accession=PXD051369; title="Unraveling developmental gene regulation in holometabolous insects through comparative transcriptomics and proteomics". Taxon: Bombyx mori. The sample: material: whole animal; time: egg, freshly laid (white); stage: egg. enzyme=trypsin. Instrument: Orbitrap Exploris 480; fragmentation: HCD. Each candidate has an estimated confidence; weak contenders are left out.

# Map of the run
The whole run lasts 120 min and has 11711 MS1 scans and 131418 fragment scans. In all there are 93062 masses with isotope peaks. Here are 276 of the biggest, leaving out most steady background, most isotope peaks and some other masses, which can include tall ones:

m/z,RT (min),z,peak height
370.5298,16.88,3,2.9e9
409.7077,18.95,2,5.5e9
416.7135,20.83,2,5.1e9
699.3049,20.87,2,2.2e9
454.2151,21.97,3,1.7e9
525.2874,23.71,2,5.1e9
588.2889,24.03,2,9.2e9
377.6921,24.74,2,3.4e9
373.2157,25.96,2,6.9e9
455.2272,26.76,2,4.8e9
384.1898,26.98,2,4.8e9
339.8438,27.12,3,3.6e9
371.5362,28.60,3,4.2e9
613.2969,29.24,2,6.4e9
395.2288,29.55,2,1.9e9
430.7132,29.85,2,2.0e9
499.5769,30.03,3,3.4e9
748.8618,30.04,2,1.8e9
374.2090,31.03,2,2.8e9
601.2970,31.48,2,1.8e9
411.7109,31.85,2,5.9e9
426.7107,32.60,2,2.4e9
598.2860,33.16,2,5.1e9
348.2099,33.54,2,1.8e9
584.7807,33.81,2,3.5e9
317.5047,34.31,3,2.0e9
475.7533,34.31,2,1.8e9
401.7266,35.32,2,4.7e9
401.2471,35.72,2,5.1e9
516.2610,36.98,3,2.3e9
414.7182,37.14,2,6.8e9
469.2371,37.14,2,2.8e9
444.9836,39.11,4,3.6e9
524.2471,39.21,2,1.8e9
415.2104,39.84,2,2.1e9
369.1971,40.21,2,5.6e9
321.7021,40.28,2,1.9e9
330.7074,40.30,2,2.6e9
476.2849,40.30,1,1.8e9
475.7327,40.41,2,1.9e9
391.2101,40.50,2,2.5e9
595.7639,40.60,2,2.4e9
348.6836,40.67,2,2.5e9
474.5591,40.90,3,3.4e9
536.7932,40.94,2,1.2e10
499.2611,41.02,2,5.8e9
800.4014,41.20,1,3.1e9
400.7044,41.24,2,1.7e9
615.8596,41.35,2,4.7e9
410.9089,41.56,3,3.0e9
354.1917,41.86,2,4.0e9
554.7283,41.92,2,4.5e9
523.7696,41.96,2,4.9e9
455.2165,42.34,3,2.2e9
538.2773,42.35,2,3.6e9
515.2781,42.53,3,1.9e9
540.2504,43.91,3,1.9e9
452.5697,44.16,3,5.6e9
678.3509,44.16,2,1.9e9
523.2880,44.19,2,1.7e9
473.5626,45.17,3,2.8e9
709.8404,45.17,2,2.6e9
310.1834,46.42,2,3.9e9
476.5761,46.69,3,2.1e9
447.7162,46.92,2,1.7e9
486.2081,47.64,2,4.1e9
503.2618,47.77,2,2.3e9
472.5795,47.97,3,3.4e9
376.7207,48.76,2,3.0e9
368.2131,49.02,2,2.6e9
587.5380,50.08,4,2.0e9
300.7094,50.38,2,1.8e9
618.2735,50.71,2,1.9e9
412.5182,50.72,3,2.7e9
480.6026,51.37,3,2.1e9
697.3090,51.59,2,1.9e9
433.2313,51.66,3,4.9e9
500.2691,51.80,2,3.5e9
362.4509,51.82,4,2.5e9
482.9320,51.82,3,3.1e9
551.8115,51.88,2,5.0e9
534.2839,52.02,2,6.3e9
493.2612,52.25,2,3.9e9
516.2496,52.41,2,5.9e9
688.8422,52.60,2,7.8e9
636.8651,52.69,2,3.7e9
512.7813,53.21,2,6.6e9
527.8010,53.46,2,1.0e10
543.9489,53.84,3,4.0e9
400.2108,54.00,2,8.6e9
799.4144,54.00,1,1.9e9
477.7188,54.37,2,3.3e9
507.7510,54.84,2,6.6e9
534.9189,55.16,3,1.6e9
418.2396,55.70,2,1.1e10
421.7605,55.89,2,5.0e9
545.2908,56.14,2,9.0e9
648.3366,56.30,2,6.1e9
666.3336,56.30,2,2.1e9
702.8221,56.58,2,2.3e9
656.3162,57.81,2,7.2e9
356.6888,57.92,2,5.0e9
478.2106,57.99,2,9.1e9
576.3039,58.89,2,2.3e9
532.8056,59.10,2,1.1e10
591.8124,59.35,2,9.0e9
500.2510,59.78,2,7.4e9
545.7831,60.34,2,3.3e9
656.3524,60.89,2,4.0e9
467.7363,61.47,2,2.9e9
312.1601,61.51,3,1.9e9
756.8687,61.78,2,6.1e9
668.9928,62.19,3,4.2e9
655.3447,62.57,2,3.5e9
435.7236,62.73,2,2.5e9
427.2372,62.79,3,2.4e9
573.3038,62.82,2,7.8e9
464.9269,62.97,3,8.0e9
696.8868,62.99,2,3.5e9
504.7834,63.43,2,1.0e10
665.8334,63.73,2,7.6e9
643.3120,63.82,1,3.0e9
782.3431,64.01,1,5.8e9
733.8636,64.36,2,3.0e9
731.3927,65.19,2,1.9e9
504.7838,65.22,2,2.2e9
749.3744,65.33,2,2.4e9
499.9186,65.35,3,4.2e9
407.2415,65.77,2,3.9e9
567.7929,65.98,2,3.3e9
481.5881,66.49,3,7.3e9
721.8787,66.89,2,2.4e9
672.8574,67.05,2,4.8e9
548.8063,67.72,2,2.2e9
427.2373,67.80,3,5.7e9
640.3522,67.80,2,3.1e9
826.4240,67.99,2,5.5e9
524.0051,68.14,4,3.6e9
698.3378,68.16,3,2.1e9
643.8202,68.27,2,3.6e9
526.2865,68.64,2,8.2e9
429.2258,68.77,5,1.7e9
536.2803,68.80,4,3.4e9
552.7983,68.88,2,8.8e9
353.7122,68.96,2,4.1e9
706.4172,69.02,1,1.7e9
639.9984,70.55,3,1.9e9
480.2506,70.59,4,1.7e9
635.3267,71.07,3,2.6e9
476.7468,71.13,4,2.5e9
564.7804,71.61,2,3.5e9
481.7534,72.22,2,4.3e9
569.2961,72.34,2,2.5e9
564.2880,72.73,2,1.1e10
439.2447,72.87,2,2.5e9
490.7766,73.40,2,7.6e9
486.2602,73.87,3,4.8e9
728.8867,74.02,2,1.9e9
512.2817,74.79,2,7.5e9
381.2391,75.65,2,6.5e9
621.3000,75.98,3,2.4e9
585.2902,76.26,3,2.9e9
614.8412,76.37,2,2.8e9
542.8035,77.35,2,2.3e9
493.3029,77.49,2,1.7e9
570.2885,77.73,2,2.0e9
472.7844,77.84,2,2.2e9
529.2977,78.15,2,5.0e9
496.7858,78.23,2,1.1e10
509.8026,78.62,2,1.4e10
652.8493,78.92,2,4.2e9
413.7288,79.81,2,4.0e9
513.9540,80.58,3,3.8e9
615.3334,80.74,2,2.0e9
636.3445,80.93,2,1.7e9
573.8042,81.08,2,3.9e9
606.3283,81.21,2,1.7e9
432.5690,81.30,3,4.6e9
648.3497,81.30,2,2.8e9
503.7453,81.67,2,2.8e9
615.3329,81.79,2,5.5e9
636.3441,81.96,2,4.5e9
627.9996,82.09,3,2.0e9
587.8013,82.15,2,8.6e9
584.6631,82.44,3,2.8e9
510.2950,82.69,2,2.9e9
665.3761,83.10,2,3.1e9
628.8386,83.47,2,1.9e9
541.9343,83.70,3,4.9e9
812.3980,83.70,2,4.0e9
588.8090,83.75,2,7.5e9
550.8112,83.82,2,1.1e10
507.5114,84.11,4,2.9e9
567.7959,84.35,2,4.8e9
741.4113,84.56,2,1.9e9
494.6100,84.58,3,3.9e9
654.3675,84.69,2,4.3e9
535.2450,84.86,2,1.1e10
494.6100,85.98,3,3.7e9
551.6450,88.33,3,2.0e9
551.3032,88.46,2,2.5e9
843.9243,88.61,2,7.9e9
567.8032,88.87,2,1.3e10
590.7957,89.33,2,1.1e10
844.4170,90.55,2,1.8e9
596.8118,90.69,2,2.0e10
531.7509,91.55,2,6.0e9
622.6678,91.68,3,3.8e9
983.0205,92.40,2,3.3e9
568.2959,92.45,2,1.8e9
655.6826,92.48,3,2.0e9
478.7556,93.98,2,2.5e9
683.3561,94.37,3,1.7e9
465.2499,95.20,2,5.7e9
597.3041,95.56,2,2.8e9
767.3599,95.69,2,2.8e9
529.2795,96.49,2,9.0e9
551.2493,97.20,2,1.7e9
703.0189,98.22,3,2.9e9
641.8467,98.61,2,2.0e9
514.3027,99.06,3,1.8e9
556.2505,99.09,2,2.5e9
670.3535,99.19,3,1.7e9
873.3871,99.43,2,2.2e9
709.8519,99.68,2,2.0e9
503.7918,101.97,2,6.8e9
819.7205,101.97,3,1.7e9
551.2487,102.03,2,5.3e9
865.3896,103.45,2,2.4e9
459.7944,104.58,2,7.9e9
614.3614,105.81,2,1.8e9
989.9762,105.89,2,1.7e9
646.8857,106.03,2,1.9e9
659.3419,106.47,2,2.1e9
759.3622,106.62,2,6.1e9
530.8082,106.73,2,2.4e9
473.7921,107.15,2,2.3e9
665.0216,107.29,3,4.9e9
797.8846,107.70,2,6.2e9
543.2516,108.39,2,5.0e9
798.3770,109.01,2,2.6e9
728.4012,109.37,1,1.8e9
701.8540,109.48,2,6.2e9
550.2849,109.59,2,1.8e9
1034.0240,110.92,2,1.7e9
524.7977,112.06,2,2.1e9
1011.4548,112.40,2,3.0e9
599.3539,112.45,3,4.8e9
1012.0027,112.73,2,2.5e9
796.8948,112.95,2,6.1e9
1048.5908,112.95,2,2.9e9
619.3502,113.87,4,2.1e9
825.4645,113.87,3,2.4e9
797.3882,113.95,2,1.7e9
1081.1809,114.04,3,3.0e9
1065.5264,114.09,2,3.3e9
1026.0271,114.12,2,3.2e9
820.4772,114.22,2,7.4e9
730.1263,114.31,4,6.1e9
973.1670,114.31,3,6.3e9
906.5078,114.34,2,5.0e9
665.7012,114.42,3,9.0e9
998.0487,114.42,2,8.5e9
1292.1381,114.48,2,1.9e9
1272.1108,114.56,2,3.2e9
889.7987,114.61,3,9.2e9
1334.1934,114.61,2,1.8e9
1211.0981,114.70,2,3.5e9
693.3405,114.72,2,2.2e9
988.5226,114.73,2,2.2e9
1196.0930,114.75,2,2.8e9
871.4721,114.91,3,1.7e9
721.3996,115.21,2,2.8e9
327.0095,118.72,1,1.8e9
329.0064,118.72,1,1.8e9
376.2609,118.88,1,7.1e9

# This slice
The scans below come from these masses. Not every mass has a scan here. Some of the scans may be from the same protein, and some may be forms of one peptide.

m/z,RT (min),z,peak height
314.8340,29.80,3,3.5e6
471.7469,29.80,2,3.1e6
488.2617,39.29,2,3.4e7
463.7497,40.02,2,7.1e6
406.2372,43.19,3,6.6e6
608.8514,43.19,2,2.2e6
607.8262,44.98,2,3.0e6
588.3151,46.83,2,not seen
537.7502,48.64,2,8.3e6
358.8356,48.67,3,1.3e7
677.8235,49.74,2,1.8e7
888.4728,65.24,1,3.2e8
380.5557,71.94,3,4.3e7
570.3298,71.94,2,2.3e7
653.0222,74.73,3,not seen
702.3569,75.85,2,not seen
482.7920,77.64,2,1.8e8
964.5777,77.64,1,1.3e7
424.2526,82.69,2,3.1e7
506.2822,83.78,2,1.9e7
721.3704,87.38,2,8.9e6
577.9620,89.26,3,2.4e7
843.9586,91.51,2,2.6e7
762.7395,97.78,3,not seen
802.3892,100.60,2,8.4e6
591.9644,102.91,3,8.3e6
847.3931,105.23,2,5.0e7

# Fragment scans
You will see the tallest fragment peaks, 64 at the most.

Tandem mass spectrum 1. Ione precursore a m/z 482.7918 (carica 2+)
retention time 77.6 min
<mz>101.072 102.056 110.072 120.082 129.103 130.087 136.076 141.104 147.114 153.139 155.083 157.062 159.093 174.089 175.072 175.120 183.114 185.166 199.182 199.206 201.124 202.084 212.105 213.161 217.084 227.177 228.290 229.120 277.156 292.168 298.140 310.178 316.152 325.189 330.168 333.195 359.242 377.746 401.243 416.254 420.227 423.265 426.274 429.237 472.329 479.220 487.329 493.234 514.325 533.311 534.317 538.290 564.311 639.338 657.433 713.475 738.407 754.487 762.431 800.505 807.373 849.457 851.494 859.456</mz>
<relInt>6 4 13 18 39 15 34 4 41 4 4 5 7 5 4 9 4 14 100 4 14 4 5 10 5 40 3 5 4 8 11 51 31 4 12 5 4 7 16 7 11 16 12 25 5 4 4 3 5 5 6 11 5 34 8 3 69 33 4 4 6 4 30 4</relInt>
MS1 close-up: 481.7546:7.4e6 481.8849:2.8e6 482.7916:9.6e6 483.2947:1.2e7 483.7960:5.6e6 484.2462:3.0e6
Sequence: ILVTDIYK [0.99]
Protein: Peptidase M20 dimerisation domain-containing protein (A0A8R2APB7)
Interpreted peaks:
y1	147.114
y2	310.178
y3	423.265
y4	538.290
y5	639.338
y6	738.407
y7	851.494
b2	227.177
y1-H2O	129.103
y1-NH3	130.087
y2-H2O	292.168
a2	199.182
internal VT-H2O	183.114
internal LV-CO	185.166
internal VT	201.124
internal LV	213.161
internal TD	217.084
internal DI	229.120
internal IY	277.156
internal VTD-H2O	298.140
internal VTD	316.152
internal TDI	330.168
internal LVTD	429.237
internal TDIY	493.234
imm Y	136.076
Apparently also in the isolation window: GGPPGLGIGLK [z=2] - b3 212.105, y5 487.329, y7 657.433, y8 754.487

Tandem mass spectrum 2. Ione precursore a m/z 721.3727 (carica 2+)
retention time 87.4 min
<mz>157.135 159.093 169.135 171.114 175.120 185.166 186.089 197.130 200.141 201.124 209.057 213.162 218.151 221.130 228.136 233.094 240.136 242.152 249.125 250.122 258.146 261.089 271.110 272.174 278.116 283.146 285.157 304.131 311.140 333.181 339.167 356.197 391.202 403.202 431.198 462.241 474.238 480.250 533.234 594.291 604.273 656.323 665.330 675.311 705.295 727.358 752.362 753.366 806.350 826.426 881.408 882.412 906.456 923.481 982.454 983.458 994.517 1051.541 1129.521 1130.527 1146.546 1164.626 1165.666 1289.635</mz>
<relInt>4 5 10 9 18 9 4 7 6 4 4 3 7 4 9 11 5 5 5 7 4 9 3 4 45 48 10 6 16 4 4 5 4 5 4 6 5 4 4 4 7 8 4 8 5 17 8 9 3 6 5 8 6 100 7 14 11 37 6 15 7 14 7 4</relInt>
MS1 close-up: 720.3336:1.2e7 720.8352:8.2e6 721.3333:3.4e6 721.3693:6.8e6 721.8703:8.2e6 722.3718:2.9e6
Sequence: YNLGAPVAGNFYR [0.90]
Protein: Uncharacterized protein (101745703, A0A8R2AF86)
Interpreted peaks:
y1	175.120
y5	656.323
y6	727.358
y7	826.426
y8	923.481
y8++	462.241
y9	994.517
y10	1051.541
y11	1164.626
b2	278.116
b3	391.202
y8-NH3	906.456
b2-NH3	261.089
b4-NH3	431.198
a2	250.122
internal PV-CO	169.135
internal LG	171.114
internal PV	197.130
internal NL-CO	200.141
internal NL	228.136
internal LGA	242.152
internal NLG	285.157
internal NLGA	356.197
Apparently also in the isolation window: FYFTESANFDAK [z=2] - y2 218.151, b2 311.140, y3 333.181, y4 480.250, y5 594.291, y6 665.330, y7 752.362, y8 881.408, y9 982.454, y10 1129.521

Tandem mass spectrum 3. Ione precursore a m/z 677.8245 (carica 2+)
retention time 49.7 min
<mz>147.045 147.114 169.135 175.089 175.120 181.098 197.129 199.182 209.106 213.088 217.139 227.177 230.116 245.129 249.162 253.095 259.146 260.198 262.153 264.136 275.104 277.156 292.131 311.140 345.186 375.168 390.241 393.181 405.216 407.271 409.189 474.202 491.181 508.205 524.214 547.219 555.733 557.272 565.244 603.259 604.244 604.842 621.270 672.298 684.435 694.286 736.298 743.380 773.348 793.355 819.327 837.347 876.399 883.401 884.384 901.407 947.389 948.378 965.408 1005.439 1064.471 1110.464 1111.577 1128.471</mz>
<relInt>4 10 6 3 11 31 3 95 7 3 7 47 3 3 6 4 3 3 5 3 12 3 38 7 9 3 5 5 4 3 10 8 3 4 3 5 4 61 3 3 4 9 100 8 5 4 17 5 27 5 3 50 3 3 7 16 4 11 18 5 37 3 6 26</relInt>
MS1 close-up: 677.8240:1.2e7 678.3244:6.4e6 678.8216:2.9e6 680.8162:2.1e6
Sequence: LIYQTDPDM[+15.9949]SR [0.99]
Protein: Peptidase M20 dimerisation domain-containing protein (A0A8R2APB7)
Interpreted peaks:
y1	175.120
y2	262.153
y3	409.189
y4	524.214
y5	621.270
y5++	311.140
y6	736.298
y7	837.347
y8	965.408
y9	1128.471
b2	227.177
b3	390.241
y2-NH3	245.129
y5-CH4SO	557.272
y5-H2O	603.259
y5-NH3	604.244
y6-CH4SO	672.298
y7-CH4SO	773.348
y8-CH4SO	901.407
y8-H2O	947.389
y8-NH3	948.378
y8-H2O++	474.202
y9-CH4SO	1064.471
y9-H2O	1110.464
y9-H2O++	555.733
a2	199.182
internal DP	213.088
internal QT	230.116
internal IY-CO	249.162
internal YQ-CO	264.136
internal IY	277.156
internal YQ	292.131
internal YQT-H2O	375.168
internal YQT	393.181
internal IYQ	405.216
internal YQTD	508.205

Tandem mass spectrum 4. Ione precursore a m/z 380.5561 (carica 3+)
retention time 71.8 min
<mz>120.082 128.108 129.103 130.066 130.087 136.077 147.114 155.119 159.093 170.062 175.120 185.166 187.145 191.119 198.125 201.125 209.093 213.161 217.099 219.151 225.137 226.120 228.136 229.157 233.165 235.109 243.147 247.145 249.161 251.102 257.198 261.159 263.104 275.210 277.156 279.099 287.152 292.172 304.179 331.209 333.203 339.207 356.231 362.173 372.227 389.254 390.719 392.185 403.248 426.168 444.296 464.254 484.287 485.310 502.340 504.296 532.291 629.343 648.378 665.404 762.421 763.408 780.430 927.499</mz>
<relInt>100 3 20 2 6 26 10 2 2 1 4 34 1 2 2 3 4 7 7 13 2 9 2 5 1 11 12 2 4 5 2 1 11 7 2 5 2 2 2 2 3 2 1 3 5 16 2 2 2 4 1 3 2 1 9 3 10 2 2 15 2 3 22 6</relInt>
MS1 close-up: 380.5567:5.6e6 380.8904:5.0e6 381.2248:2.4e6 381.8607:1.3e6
Sequence: LVFDYINKK [0.99]
Protein: Peptidase M20 dimerisation domain-containing protein (A0A8R2APB7)
Interpreted peaks:
y1	147.114
y2	275.210
y3	389.254
y4	502.340
y5	665.404
y5++	333.203
y6	780.430
y6++	390.719
y7	927.499
y7++	464.254
b2	213.161
y1-H2O	129.103
y1-NH3	130.087
y2-H2O	257.198
y3-NH3	372.227
y4-NH3	485.310
y5-NH3	648.378
y6-H2O	762.421
y6-NH3	763.408
a2	185.166
internal VF-CO	219.151
internal IN	228.136
internal FD-CO	235.109
internal NK	243.147
internal VF	247.145
internal YI-CO	249.161
internal FD	263.104
internal YI	277.156
internal DY	279.099
internal INK	356.231
internal VFD	362.173
internal DYI	392.185
internal FDY	426.168
imm F	120.082
imm Y	136.077

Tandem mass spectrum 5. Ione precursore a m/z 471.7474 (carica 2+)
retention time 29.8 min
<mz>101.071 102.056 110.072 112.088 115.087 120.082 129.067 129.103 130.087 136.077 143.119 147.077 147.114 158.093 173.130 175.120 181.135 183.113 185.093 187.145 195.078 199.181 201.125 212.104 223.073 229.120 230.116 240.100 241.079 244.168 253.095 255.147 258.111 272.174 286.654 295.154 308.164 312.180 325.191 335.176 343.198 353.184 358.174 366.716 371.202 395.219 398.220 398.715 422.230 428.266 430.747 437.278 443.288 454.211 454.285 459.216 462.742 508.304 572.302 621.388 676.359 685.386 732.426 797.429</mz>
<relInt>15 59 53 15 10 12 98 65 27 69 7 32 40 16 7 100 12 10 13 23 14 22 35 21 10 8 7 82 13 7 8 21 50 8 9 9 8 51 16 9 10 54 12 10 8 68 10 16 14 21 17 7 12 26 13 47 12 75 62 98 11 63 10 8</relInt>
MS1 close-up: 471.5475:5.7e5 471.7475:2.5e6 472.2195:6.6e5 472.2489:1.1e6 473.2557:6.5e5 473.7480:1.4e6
Sequence: EQLLM[+15.9949]HR [0.99]
Protein: Peptidase M20 dimerisation domain-containing protein (A0A8R2APB7)
Interpreted peaks:
y1	175.120
y2	312.180
y3	459.216
y4	572.302
y4++	286.654
y5	685.386
y5++	343.198
b2	258.111
y1-NH3	158.093
y2-NH3	295.154
y3-CH4SO	395.219
y4-CH4SO	508.304
y5-CH4SO	621.388
y6-NH3++	398.715
b2-H2O	240.100
b3-H2O	353.184
a1	102.056
a2	230.116
parent-H2O++	462.742
imm Q	101.071
imm H	110.072
imm R-NH3	112.088

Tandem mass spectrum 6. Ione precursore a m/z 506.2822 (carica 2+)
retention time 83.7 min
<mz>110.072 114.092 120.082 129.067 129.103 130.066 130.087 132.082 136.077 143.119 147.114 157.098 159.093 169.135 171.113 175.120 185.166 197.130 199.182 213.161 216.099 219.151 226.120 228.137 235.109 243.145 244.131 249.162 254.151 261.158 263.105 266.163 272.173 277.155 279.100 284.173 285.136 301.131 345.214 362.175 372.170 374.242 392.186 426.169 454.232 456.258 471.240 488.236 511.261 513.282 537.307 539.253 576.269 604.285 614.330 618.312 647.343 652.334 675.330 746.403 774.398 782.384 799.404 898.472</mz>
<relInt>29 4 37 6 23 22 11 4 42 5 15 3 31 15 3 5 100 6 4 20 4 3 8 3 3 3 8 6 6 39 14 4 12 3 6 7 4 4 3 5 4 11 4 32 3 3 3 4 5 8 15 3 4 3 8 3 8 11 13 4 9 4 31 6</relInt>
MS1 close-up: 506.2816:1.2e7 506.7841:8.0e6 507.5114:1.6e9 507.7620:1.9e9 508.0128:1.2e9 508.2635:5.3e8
Against scan 4, this peptide measures about 128.10 Da lighter. The peaks in common include that scan's b2 and y1. Shifted by that mass: that scan's y3 to 261.158 (y2 here), y4 to 374.242 (y3 here), y5 to 537.307 (y4 here), y6 to 652.334 (y5 here), y7 to 799.404 (y6 here).
Sequence: LVFDYINK [0.99]
Protein: Peptidase M20 dimerisation domain-containing protein (A0A8R2APB7)
Interpreted peaks:
y1	147.114
y2	261.158
y3	374.242
y4	537.307
y5	652.334
y6	799.404
y7	898.472
b2	213.161
y1-H2O	129.103
y1-NH3	130.087
y2-H2O	243.145
y2-NH3	244.131
y6-NH3	782.384
a2	185.166
internal IN	228.137
internal FD-CO	235.109
internal YI-CO	249.162
internal FD	263.105
internal YI	277.155
internal DY	279.100
internal VFD	362.175
internal DYI	392.186
internal FDY	426.169
internal FDYI	539.253
imm F	120.082
imm Y	136.077

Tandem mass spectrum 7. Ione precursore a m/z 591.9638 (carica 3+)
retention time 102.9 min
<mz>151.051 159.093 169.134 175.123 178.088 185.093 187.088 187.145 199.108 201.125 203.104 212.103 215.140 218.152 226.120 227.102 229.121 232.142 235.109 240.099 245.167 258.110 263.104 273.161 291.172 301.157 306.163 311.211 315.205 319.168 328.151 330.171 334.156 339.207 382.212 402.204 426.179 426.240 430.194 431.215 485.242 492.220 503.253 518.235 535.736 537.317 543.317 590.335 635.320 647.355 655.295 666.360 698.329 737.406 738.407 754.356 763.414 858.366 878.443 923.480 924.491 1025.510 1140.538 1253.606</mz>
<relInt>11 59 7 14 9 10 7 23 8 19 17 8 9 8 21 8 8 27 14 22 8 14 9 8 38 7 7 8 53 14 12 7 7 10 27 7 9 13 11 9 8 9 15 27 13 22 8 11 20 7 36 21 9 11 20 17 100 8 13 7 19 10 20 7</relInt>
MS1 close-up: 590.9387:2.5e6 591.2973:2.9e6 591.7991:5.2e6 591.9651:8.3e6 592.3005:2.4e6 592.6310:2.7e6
Sequence: [+42.0106]-LYTTIDFDPEAYRK [0.85]; anything else [0.15]
Protein: Peptidase M20 dimerisation domain-containing protein (A0A8R2APB7)
Interpreted peaks:
y4	537.317
y5	666.360
y6	763.414
y6++	382.212
y7	878.443
y8	1025.510
y9	1140.538
b2	319.168
y7-NH3++	431.215
b2-H2O	301.157
b3-H2O	402.204
b4-H2O	503.253
a2	291.172

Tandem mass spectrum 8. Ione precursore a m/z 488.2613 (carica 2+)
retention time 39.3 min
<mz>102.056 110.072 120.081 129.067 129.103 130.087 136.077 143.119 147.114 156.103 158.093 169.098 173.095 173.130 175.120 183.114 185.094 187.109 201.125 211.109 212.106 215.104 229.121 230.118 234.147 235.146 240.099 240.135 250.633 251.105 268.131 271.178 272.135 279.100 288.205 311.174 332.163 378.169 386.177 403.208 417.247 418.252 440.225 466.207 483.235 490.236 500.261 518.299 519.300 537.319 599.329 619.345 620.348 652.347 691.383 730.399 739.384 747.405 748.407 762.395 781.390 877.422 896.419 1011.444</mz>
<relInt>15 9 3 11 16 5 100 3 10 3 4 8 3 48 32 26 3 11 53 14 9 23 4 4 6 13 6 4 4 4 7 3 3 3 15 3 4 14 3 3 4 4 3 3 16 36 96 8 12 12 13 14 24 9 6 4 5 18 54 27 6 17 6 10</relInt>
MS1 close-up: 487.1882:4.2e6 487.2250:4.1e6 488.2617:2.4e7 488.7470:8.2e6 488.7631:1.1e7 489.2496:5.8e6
Sequence: EVGATTELR [0.99]
Protein: Peptidase M20 dimerisation domain-containing protein (A0A8R2APB7)
Interpreted peaks:
y1	175.120
y2	288.205
y3	417.247
y4	518.299
y5	619.345
y7	747.405
b2	229.121
y1-NH3	158.093
y2-NH3	271.178
b2-H2O	211.109
b3-H2O	268.131
a1	102.056
a2	201.125
Apparently also in the isolation window: VDYVPNNR [z=2] - b2 215.104, b3 378.169, y3 403.208, y4 500.261, y5 599.329, y6 762.395, y7 877.422

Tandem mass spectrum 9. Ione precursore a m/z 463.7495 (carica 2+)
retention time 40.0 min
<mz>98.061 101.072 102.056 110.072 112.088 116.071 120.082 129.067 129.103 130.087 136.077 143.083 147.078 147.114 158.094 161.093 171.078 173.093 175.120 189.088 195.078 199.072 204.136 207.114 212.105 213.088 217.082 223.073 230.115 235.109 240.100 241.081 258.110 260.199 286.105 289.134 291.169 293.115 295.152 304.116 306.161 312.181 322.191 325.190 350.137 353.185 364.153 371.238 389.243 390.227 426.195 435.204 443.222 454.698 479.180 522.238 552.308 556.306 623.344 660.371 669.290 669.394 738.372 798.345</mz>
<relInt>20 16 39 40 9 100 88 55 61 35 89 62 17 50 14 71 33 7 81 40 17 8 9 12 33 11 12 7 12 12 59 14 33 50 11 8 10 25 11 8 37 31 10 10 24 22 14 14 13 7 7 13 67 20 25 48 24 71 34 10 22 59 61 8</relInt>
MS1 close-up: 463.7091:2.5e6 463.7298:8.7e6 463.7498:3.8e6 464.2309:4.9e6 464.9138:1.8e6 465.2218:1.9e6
Relative to scan 5, this peptide measures about 16.00 Da lighter. Shared peaks include scan 5's b2, y1 and y2. Shifted by that mass: that scan's y3 to 443.222, y4 to 556.306, y5 to 669.394.
Sequence: EQLLMHR [0.99]
Protein: Peptidase M20 dimerisation domain-containing protein (A0A8R2APB7)
Interpreted peaks:
y1	175.120
y2	312.181
y3	443.222
y4	556.306
y5	669.394
b2	258.110
y1-NH3	158.094
y2-NH3	295.152
y3-NH3	426.195
b2-H2O	240.100
b2-NH3	241.081
b3-H2O	353.185
a1	102.056
a2	230.115
imm Q	101.072
imm H	110.072
imm R-NH3	112.088

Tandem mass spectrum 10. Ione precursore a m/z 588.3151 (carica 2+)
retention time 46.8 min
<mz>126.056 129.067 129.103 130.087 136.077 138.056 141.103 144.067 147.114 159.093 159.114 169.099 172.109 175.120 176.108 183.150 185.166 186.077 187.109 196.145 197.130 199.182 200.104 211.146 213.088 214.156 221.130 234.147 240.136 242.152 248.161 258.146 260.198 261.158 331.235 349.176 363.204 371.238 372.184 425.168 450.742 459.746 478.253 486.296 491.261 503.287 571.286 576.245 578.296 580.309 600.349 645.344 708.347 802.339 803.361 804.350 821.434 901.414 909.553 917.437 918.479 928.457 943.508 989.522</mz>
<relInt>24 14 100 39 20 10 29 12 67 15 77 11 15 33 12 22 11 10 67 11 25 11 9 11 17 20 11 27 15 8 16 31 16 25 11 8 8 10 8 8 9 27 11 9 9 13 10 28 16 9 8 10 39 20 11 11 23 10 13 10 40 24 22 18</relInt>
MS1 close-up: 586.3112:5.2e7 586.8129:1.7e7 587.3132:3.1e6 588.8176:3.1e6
Sequence: SVAPLTETETK [0.99]
Protein: Peptidase M20 dimerisation domain-containing protein (A0A8R2APB7)
Interpreted peaks:
y1	147.114
y2	248.161
y4	478.253
y6	708.347
y7	821.434
y8	918.479
y8++	459.746
y9	989.522
b2	187.109
b3	258.146
b9	928.457
y1-H2O	129.103
y1-NH3	130.087
y8-H2O++	450.742
b2-H2O	169.099
b3-H2O	240.136
a2	159.114

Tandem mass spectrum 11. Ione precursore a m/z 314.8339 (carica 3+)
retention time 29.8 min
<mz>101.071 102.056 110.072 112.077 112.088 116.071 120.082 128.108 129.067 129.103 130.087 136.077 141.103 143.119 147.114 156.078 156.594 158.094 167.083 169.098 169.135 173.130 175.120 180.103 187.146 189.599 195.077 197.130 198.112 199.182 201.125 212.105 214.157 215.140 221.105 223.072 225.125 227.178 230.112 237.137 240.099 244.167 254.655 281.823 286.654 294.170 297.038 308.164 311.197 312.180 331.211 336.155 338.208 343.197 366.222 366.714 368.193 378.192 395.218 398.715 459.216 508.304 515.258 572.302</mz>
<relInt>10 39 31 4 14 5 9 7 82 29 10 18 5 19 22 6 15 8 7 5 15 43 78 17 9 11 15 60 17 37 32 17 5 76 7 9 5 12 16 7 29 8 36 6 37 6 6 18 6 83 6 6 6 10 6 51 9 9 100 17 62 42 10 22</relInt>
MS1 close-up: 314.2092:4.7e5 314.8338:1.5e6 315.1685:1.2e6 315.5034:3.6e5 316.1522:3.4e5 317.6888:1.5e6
The same neutral mass as scan 5, at another charge and at about the same time. The peaks in common include scan 5's y1, y2, y3, y4, y4++ and y5++.
Sequence: EQLLM[+15.9949]HR [0.99]
Protein: Peptidase M20 dimerisation domain-containing protein (A0A8R2APB7)
Interpreted peaks:
y1	175.120
y2	312.180
y2++	156.594
y3	459.216
y3++	230.112
y4	572.302
y4++	286.654
y5++	343.197
y1-NH3	158.094
y2-H2O	294.170
y3-CH4SO	395.218
y3-CH4SO++	198.112
y4-CH4SO	508.304
y4-CH4SO++	254.655
y5-CH4SO++	311.197
y6-NH3++	398.715
b2-H2O	240.099
a1	102.056
imm Q	101.071
imm H	110.072
imm R-NH3	112.088

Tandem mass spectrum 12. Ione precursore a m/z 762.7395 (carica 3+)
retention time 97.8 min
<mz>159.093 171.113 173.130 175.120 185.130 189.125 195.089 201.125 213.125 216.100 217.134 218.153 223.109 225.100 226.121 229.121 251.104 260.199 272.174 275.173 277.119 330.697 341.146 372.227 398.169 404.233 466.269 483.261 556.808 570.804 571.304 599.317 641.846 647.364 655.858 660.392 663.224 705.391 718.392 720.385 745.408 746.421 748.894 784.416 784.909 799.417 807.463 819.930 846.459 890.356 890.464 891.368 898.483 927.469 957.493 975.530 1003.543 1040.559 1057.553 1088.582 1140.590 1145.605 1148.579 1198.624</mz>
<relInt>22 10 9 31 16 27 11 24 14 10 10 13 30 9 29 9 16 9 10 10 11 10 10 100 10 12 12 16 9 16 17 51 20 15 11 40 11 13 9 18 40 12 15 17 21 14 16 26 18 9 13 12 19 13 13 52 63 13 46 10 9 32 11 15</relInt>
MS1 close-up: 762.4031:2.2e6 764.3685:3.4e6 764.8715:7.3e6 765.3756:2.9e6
Sequence: WRYPSLSLHGIEGAAFQPGAK picked at isotope +1 [0.99]
Protein: Peptidase M20 dimerisation domain-containing protein (A0A8R2APB7)
Interpreted peaks:
y2	218.153
y3	275.173
y4	372.227
y6	647.364
y7	718.392
y9	846.459
y11	1088.582
y12	1145.605
b7	890.464
b8	1003.543
b9	1140.590
b9++	570.804
b10++	599.317
b11++	655.858
b12++	720.385
b13++	748.894
b14++	784.416
b15++	819.930
b17++	957.493
y2-NH3	201.125
y5-NH3	483.261
internal GI	171.113
internal HG	195.089
internal QP	226.121
imm W	159.093
b9++ iso1	571.304

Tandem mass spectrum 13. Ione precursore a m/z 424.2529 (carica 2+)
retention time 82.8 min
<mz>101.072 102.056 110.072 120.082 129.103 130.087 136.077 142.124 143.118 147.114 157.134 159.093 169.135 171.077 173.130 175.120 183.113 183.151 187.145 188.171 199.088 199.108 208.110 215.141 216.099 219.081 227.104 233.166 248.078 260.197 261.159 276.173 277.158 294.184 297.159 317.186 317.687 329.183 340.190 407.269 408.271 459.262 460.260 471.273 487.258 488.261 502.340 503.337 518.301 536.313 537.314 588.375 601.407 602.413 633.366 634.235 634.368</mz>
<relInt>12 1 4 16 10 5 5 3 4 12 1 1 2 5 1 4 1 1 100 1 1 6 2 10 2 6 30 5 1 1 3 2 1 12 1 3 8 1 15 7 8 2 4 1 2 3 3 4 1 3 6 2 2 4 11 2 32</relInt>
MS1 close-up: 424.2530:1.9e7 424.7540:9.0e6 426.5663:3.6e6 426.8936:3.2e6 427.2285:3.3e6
Sequence: TLPEIFK [0.98]
Protein: Peptidase M20 dimerisation domain-containing protein (A0A8R2APB7)
Interpreted peaks:
y1	147.114
y2	294.184
y3	407.269
y4	536.313
y5	633.366
y5++	317.186
b2	215.141
y1-H2O	129.103
y1-NH3	130.087
y2-H2O	276.173
y2-NH3	277.158
y4-H2O	518.301
a2	187.145
internal PE-CO	199.108
internal PE	227.104
internal LPE	340.190
internal PEIF	487.258
imm E	102.056
imm F	120.082

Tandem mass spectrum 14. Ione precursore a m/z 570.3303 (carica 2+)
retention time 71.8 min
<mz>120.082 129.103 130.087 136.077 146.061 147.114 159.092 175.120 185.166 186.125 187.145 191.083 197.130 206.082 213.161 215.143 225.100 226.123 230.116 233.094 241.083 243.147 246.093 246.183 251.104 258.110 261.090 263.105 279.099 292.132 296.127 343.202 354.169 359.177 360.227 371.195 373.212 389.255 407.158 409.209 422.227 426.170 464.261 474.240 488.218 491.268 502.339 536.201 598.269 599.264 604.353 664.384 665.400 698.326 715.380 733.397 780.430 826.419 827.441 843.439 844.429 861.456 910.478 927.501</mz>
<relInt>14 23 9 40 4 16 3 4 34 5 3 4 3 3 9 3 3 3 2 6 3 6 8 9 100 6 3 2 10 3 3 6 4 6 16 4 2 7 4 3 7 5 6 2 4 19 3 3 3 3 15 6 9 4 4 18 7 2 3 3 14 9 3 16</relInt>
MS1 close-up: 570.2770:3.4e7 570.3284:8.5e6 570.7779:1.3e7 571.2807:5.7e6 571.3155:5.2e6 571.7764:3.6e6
The same neutral mass as scan 4, at another charge and at about the same time. The peaks in common include that scan's b2, y1, y3, y4, y5, y6 and y7.
Sequence: LVFDYINKK [0.99]
Protein: Peptidase M20 dimerisation domain-containing protein (A0A8R2APB7)
Interpreted peaks:
y1	147.114
y3	389.255
y4	502.339
y5	665.400
y6	780.430
y7	927.501
b2	213.161
b3	360.227
y1-H2O	129.103
y1-NH3	130.087
y7-NH3	910.478
b6-H2O	733.397
a2	185.166
internal FDY	426.170
imm F	120.082
imm Y	136.077
Apparently also in the isolation window: DYQELMNVK [z=2] - y2 246.183, b2 279.099, b3 407.158, y4 491.268, b4 536.201, y5 604.353, y7 861.456

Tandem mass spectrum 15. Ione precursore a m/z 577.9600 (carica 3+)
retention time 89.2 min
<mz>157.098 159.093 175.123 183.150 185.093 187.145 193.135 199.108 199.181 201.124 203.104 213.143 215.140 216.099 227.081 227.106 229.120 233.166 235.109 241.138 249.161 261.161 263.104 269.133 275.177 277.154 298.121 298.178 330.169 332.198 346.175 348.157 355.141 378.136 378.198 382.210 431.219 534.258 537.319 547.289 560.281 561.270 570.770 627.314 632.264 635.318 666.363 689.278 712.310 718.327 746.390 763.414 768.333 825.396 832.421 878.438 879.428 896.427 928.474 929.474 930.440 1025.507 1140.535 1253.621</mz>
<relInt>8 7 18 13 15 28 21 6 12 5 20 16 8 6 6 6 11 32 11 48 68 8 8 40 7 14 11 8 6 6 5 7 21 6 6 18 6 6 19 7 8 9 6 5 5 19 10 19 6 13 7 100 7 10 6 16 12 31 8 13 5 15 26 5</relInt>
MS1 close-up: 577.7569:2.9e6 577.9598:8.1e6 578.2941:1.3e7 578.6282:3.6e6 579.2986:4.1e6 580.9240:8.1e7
Against scan 7, the neutral mass is about 42.01 Da lighter. The peaks in common include that scan's y4, y5, y6, y6++, y7, y8 and y9. Moved by the same mass: scan 7's b2 to 277.154.
Sequence: LYTTIDFDPEAYRK [0.99]
Protein: Peptidase M20 dimerisation domain-containing protein (A0A8R2APB7)
Interpreted peaks:
y4	537.319
y5	666.363
y6	763.414
y6++	382.210
y7	878.438
y8	1025.507
y9	1140.535
y9++	570.770
y10	1253.621
y10++	627.314
b2	277.154
b3	378.198
y6-NH3	746.390
a2	249.161
internal TID	330.169

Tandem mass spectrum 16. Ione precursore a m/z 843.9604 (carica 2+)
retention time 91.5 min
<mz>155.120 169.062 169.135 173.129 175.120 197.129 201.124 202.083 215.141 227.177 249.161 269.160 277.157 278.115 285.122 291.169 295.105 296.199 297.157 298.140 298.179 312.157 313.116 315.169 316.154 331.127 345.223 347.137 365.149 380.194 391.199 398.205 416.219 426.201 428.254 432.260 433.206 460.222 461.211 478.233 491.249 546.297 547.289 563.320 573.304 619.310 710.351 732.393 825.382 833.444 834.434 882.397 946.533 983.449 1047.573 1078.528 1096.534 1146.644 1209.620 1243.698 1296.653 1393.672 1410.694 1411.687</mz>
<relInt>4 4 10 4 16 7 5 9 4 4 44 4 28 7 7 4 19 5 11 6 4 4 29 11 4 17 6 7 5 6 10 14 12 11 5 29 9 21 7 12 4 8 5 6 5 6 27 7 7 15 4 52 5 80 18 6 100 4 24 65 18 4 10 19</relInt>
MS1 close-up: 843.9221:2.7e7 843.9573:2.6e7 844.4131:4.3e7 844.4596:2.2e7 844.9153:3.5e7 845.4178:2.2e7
Sequence: EGGSIPVTITLQEASGK [0.90]
Protein: Peptidase M20 dimerisation domain-containing protein (A0A8R2APB7)
Interpreted peaks:
y3	291.169
y5	491.249
y6	619.310
y7	732.393
y8	833.444
y9	946.533
y10	1047.573
y11	1146.644
y12	1243.698
b4	331.127
b2-H2O	169.062
b4-H2O	313.116
b5-H2O	426.201
internal GGS	202.083
internal SIP	298.179
internal GGSI	315.169
Apparently also in the isolation window: LYNSILTGDYDSAVR [z=2] - y1 175.120, b2 277.157, b3 391.199, y4 432.260, b4 478.233, y5 547.289, y6 710.351, y7 825.382, y8 882.397, y9 983.449, y10 1096.534, y11 1209.620, y12 1296.653, y13 1410.694

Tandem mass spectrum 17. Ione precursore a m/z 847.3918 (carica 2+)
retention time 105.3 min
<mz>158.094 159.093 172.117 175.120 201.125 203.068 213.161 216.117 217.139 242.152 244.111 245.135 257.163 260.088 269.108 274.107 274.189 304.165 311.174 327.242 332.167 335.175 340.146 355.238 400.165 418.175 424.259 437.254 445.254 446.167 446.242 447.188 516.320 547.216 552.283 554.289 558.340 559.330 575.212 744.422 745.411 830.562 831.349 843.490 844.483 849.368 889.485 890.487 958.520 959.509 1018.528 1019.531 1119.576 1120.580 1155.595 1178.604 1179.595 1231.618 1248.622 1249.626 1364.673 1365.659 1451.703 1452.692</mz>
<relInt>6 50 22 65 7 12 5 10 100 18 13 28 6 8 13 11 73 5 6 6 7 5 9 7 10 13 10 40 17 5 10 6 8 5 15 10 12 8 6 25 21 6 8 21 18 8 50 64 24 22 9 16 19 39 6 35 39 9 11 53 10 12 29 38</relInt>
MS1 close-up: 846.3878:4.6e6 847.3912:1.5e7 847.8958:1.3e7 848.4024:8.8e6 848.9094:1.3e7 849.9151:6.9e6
Sequence: SDGWETEPFELVER [0.99]
Protein: Peptidase M20 dimerisation domain-containing protein (A0A8R2APB7)
Interpreted peaks:
y1	175.120
y2	304.165
y4	516.320
y7	889.485
y8	1018.528
y9	1119.576
y10	1248.622
b2	203.068
b3	260.088
b4	446.167
b5	575.212
y1-NH3	158.094
a4	418.175
a5	547.216
imm W	159.093

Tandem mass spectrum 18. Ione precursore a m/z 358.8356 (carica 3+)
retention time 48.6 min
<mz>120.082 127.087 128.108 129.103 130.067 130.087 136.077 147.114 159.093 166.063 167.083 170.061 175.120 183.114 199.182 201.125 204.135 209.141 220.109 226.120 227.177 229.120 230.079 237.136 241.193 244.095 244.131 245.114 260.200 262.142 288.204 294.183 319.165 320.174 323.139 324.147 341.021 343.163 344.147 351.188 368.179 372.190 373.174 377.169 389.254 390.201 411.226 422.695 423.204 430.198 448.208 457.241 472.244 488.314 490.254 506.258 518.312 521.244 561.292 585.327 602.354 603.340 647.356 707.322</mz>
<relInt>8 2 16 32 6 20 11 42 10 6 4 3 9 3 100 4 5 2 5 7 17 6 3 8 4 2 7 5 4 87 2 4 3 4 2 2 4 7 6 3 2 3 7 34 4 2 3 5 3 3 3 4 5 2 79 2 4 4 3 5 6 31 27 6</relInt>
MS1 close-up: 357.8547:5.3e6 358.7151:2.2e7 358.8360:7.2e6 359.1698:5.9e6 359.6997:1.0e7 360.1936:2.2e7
Sequence: MVHWMQDK [0.99]
Protein: Peptidase M20 dimerisation domain-containing protein (A0A8R2APB7)
Interpreted peaks:
y1	147.114
y2	262.142
y3	390.201
y4	521.244
y5	707.322
y6++	422.695
b3	368.179
y1-H2O	129.103
y1-NH3	130.087
y2-H2O	244.131
y2-NH3	245.114
y3-H2O	372.190
y3-NH3	373.174
imm W	159.093

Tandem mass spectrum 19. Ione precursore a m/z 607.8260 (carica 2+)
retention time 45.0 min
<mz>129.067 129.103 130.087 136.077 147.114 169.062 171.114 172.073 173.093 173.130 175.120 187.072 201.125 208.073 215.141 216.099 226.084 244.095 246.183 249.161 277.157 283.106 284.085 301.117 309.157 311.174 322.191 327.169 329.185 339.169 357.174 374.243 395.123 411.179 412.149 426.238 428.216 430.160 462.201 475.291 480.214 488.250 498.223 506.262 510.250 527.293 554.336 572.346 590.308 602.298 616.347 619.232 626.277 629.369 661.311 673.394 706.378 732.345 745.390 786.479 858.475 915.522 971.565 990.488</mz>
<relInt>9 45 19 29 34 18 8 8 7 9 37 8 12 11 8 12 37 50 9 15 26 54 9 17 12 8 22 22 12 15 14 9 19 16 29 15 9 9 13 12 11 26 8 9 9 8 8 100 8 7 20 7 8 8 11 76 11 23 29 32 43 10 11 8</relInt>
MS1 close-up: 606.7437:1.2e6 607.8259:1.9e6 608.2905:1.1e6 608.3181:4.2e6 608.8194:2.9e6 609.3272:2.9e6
Sequence: QGNELTPTQVK [0.99]
Protein: Uncharacterized protein (101745703, A0A8R2AF86)
Interpreted peaks:
y1	147.114
y2	246.183
y3	374.243
y4	475.291
y5	572.346
y6	673.394
y7	786.479
y8	915.522
y1-H2O	129.103
y1-NH3	130.087
y5-H2O	554.336
b2-NH3	169.062
b3-NH3	283.106
b4-NH3	412.149
internal GNE	301.117
internal PTQ-H2O	309.157
internal TQV-H2O	311.174
internal PTQ	327.169
internal TQV	329.185
internal PTQV	426.238
internal TPTQ	428.216

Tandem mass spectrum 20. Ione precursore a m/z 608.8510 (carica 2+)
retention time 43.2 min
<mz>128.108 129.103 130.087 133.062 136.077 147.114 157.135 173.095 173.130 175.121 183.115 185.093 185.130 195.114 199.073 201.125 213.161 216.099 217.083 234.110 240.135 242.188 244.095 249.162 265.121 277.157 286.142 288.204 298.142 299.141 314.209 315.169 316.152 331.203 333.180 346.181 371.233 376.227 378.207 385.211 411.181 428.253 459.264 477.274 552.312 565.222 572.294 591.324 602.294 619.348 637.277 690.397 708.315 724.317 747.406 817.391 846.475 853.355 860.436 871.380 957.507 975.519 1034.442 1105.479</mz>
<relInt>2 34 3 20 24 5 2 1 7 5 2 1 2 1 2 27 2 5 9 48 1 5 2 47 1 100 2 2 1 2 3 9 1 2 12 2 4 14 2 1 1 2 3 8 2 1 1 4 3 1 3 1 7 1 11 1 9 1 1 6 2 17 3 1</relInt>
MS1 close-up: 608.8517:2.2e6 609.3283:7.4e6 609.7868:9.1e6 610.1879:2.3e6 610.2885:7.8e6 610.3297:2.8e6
Relative to scan 8, this peptide measures about 241.18 Da heavier. Recurring here: scan 8's y1, y2, y5 and y7.
Sequence: LKEVGATTELR [0.90]
Protein: Peptidase M20 dimerisation domain-containing protein (A0A8R2APB7)
Interpreted peaks:
y1	175.121
y2	288.204
y5	619.348
y7	747.406
y8	846.475
y9	975.519
y10++	552.312
b2	242.188
b3	371.233
y9-H2O	957.507
Apparently also in the isolation window: LAYYASQSC[+57.0215]R [z=2] - b2 185.130, y5 637.277, y6 708.315, y7 871.380, y8 1034.442, y9 1105.479

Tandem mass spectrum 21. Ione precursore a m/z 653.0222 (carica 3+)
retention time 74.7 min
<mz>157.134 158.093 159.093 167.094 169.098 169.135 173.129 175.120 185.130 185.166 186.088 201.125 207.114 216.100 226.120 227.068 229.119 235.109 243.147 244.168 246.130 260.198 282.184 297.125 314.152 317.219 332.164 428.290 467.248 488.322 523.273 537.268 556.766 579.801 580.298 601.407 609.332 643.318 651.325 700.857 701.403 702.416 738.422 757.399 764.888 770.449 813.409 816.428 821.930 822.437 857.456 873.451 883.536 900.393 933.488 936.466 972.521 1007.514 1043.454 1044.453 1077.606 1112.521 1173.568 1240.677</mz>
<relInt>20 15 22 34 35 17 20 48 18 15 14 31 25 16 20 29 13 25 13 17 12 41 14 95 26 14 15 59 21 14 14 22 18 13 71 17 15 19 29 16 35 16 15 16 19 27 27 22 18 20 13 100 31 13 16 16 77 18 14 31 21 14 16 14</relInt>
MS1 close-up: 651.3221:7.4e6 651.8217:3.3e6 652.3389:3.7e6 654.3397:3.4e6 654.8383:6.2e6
Sequence: KNTVC[+57.0215]IYGHLDVQPALK picked at isotope +1 [0.99]
Protein: Peptidase M20 dimerisation domain-containing protein (A0A8R2APB7)
Interpreted peaks:
y2	260.198
y4	428.290
y7	770.449
y8	883.536
y10	1077.606
y11	1240.677
y13++	757.399
y15++	857.456
b2	243.147
b8	936.466
b9++	537.268
b11++	651.325
b12++	700.857
b13++	764.888
b14++	813.409
b2-NH3	226.120
internal PAL	282.184

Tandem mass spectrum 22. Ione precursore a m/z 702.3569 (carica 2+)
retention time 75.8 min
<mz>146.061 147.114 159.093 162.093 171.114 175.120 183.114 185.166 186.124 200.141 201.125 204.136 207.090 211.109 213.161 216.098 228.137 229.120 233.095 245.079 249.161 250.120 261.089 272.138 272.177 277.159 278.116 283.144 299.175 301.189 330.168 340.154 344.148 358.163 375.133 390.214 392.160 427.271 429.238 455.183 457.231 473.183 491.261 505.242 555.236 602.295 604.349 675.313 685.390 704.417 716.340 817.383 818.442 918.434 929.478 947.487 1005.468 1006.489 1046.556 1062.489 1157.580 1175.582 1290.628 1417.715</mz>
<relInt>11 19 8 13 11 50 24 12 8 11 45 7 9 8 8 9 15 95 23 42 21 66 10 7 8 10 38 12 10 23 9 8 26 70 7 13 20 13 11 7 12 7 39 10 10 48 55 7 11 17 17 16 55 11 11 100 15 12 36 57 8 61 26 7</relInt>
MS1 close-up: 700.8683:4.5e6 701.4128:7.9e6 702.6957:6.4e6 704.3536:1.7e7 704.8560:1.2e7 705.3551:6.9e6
Sequence: IDEVEDVLTTNR [0.99]
Protein: Complex I-49kD (732900, Q1HQ80)
Interpreted peaks:
y1	175.120
y3	390.214
y4	491.261
y5	604.349
y7	818.442
y8	947.487
y9	1046.556
y11	1290.628
b2	229.120
b3	358.163
b4	457.231
y2-NH3	272.138
y8-H2O	929.478
y10-H2O	1157.580
b2-H2O	211.109
b3-H2O	340.154
a2	201.125
a3	330.168
a4	429.238
internal VL-CO	185.166
internal VL	213.161
internal TN	216.098
internal DE	245.079
internal DEV	344.148

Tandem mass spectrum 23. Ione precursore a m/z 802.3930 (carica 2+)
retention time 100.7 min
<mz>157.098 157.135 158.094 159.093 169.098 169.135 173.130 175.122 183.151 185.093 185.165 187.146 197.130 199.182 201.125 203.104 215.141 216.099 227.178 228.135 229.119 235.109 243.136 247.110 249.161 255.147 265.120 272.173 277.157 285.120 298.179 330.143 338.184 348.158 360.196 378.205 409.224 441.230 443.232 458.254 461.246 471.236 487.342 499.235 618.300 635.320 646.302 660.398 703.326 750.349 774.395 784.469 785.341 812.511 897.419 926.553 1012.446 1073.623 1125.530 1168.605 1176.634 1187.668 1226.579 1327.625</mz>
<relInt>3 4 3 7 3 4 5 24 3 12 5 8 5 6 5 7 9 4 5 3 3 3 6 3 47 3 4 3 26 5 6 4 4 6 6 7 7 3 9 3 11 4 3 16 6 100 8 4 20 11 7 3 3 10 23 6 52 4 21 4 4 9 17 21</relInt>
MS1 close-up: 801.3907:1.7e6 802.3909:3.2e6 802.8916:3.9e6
Relative to scan 15, the neutral mass is about 128.09 Da lighter. Recurring here: scan 15's b2 and b3. Moved by the same mass: that scan's y4 to 409.224 (y3 here), y6 to 635.320 (y5 here), y7 to 750.349 (y6 here), y8 to 897.419 (y7 here), y9 to 1012.446 (y8 here).
Sequence: LYTTIDFDPEAYR [0.99]
Protein: Peptidase M20 dimerisation domain-containing protein (A0A8R2APB7)
Interpreted peaks:
y1	175.122
y2	338.184
y3	409.224
y5	635.320
y6	750.349
y7	897.419
y8	1012.446
y9	1125.530
y10	1226.579
y11	1327.625
b2	277.157
b3	378.205
y1-NH3	158.094
b3-H2O	360.196
b4-H2O	461.246
a2	249.161
internal TT-H2O	185.093
internal TI-CO	187.146
internal TI-H2O	197.130
internal ID-CO	201.125
internal TT	203.104
internal TI	215.141
internal ID	229.119
internal AY	235.109
internal YT-H2O	247.110
internal YT	265.120

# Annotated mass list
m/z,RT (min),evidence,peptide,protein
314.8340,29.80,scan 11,EQLLM[+15.9949]HR,Peptidase M20 dimerisation domain-containing protein (A0A8R2APB7)
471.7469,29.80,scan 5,EQLLM[+15.9949]HR,Peptidase M20 dimerisation domain-containing protein (A0A8R2APB7)
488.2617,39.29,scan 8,EVGATTELR,Peptidase M20 dimerisation domain-containing protein (A0A8R2APB7)
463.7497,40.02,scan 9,EQLLMHR,Peptidase M20 dimerisation domain-containing protein (A0A8R2APB7)
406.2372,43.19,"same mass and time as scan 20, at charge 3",LKEVGATTELR,Peptidase M20 dimerisation domain-containing protein (A0A8R2APB7)
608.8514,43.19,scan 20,LKEVGATTELR,Peptidase M20 dimerisation domain-containing protein (A0A8R2APB7)
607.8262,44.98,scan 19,QGNELTPTQVK,Uncharacterized protein (A0A8R2AF86)
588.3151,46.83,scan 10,SVAPLTETETK,Peptidase M20 dimerisation domain-containing protein (A0A8R2APB7)
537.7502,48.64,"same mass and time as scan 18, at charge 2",MVHWMQDK,Peptidase M20 dimerisation domain-containing protein (A0A8R2APB7)
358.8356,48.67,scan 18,MVHWMQDK,Peptidase M20 dimerisation domain-containing protein (A0A8R2APB7)
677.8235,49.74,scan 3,LIYQTDPDM[+15.9949]SR,Peptidase M20 dimerisation domain-containing protein (A0A8R2APB7)
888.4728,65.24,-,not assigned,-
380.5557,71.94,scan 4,LVFDYINKK,Peptidase M20 dimerisation domain-containing protein (A0A8R2APB7)
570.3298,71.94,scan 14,LVFDYINKK,Peptidase M20 dimerisation domain-containing protein (A0A8R2APB7)
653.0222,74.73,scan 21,KNTVC[+57.0215]IYGHLDVQPALK picked at isotope +1,Peptidase M20 dimerisation domain-containing protein (A0A8R2APB7)
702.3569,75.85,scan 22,IDEVEDVLTTNR,Complex I-49kD (Q1HQ80)
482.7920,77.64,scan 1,ILVTDIYK,Peptidase M20 dimerisation domain-containing protein (A0A8R2APB7)
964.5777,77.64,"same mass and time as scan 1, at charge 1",ILVTDIYK,Peptidase M20 dimerisation domain-containing protein (A0A8R2APB7)
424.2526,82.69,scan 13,TLPEIFK,Peptidase M20 dimerisation domain-containing protein (A0A8R2APB7)
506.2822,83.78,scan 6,LVFDYINK,Peptidase M20 dimerisation domain-containing protein (A0A8R2APB7)
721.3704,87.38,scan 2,YNLGAPVAGNFYR,Uncharacterized protein (A0A8R2AF86)
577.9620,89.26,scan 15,LYTTIDFDPEAYRK,Peptidase M20 dimerisation domain-containing protein (A0A8R2APB7)
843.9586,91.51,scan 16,EGGSIPVTITLQEASGK,Peptidase M20 dimerisation domain-containing protein (A0A8R2APB7)
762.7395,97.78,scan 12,WRYPSLSLHGIEGAAFQPGAK picked at isotope +1,Peptidase M20 dimerisation domain-containing protein (A0A8R2APB7)
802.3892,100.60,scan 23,LYTTIDFDPEAYR,Peptidase M20 dimerisation domain-containing protein (A0A8R2APB7)
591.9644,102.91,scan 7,[+42.0106]-LYTTIDFDPEAYRK,Peptidase M20 dimerisation domain-containing protein (A0A8R2APB7)
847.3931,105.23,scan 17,SDGWETEPFELVER,Peptidase M20 dimerisation domain-containing protein (A0A8R2APB7)

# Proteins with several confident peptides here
- Scans 1, 3, 4, 5, 6, 7, 8, 9, 10, 11, 12, 13, 14, 15, 16, 17, 18, 20, 21 and 23: 16 peptides of Peptidase M20 dimerisation domain-containing protein (A0A8R2APB7). These scans cover residues 53-59, 94-112, 140-170, 308-340, 354-381, 408-416 and 454-481 of its 526 residues.
- Scans 2 and 19: 2 peptides of Uncharacterized protein (101745703, A0A8R2AF86). These scans cover residues 38-48 and 157-169 of its 185 residues.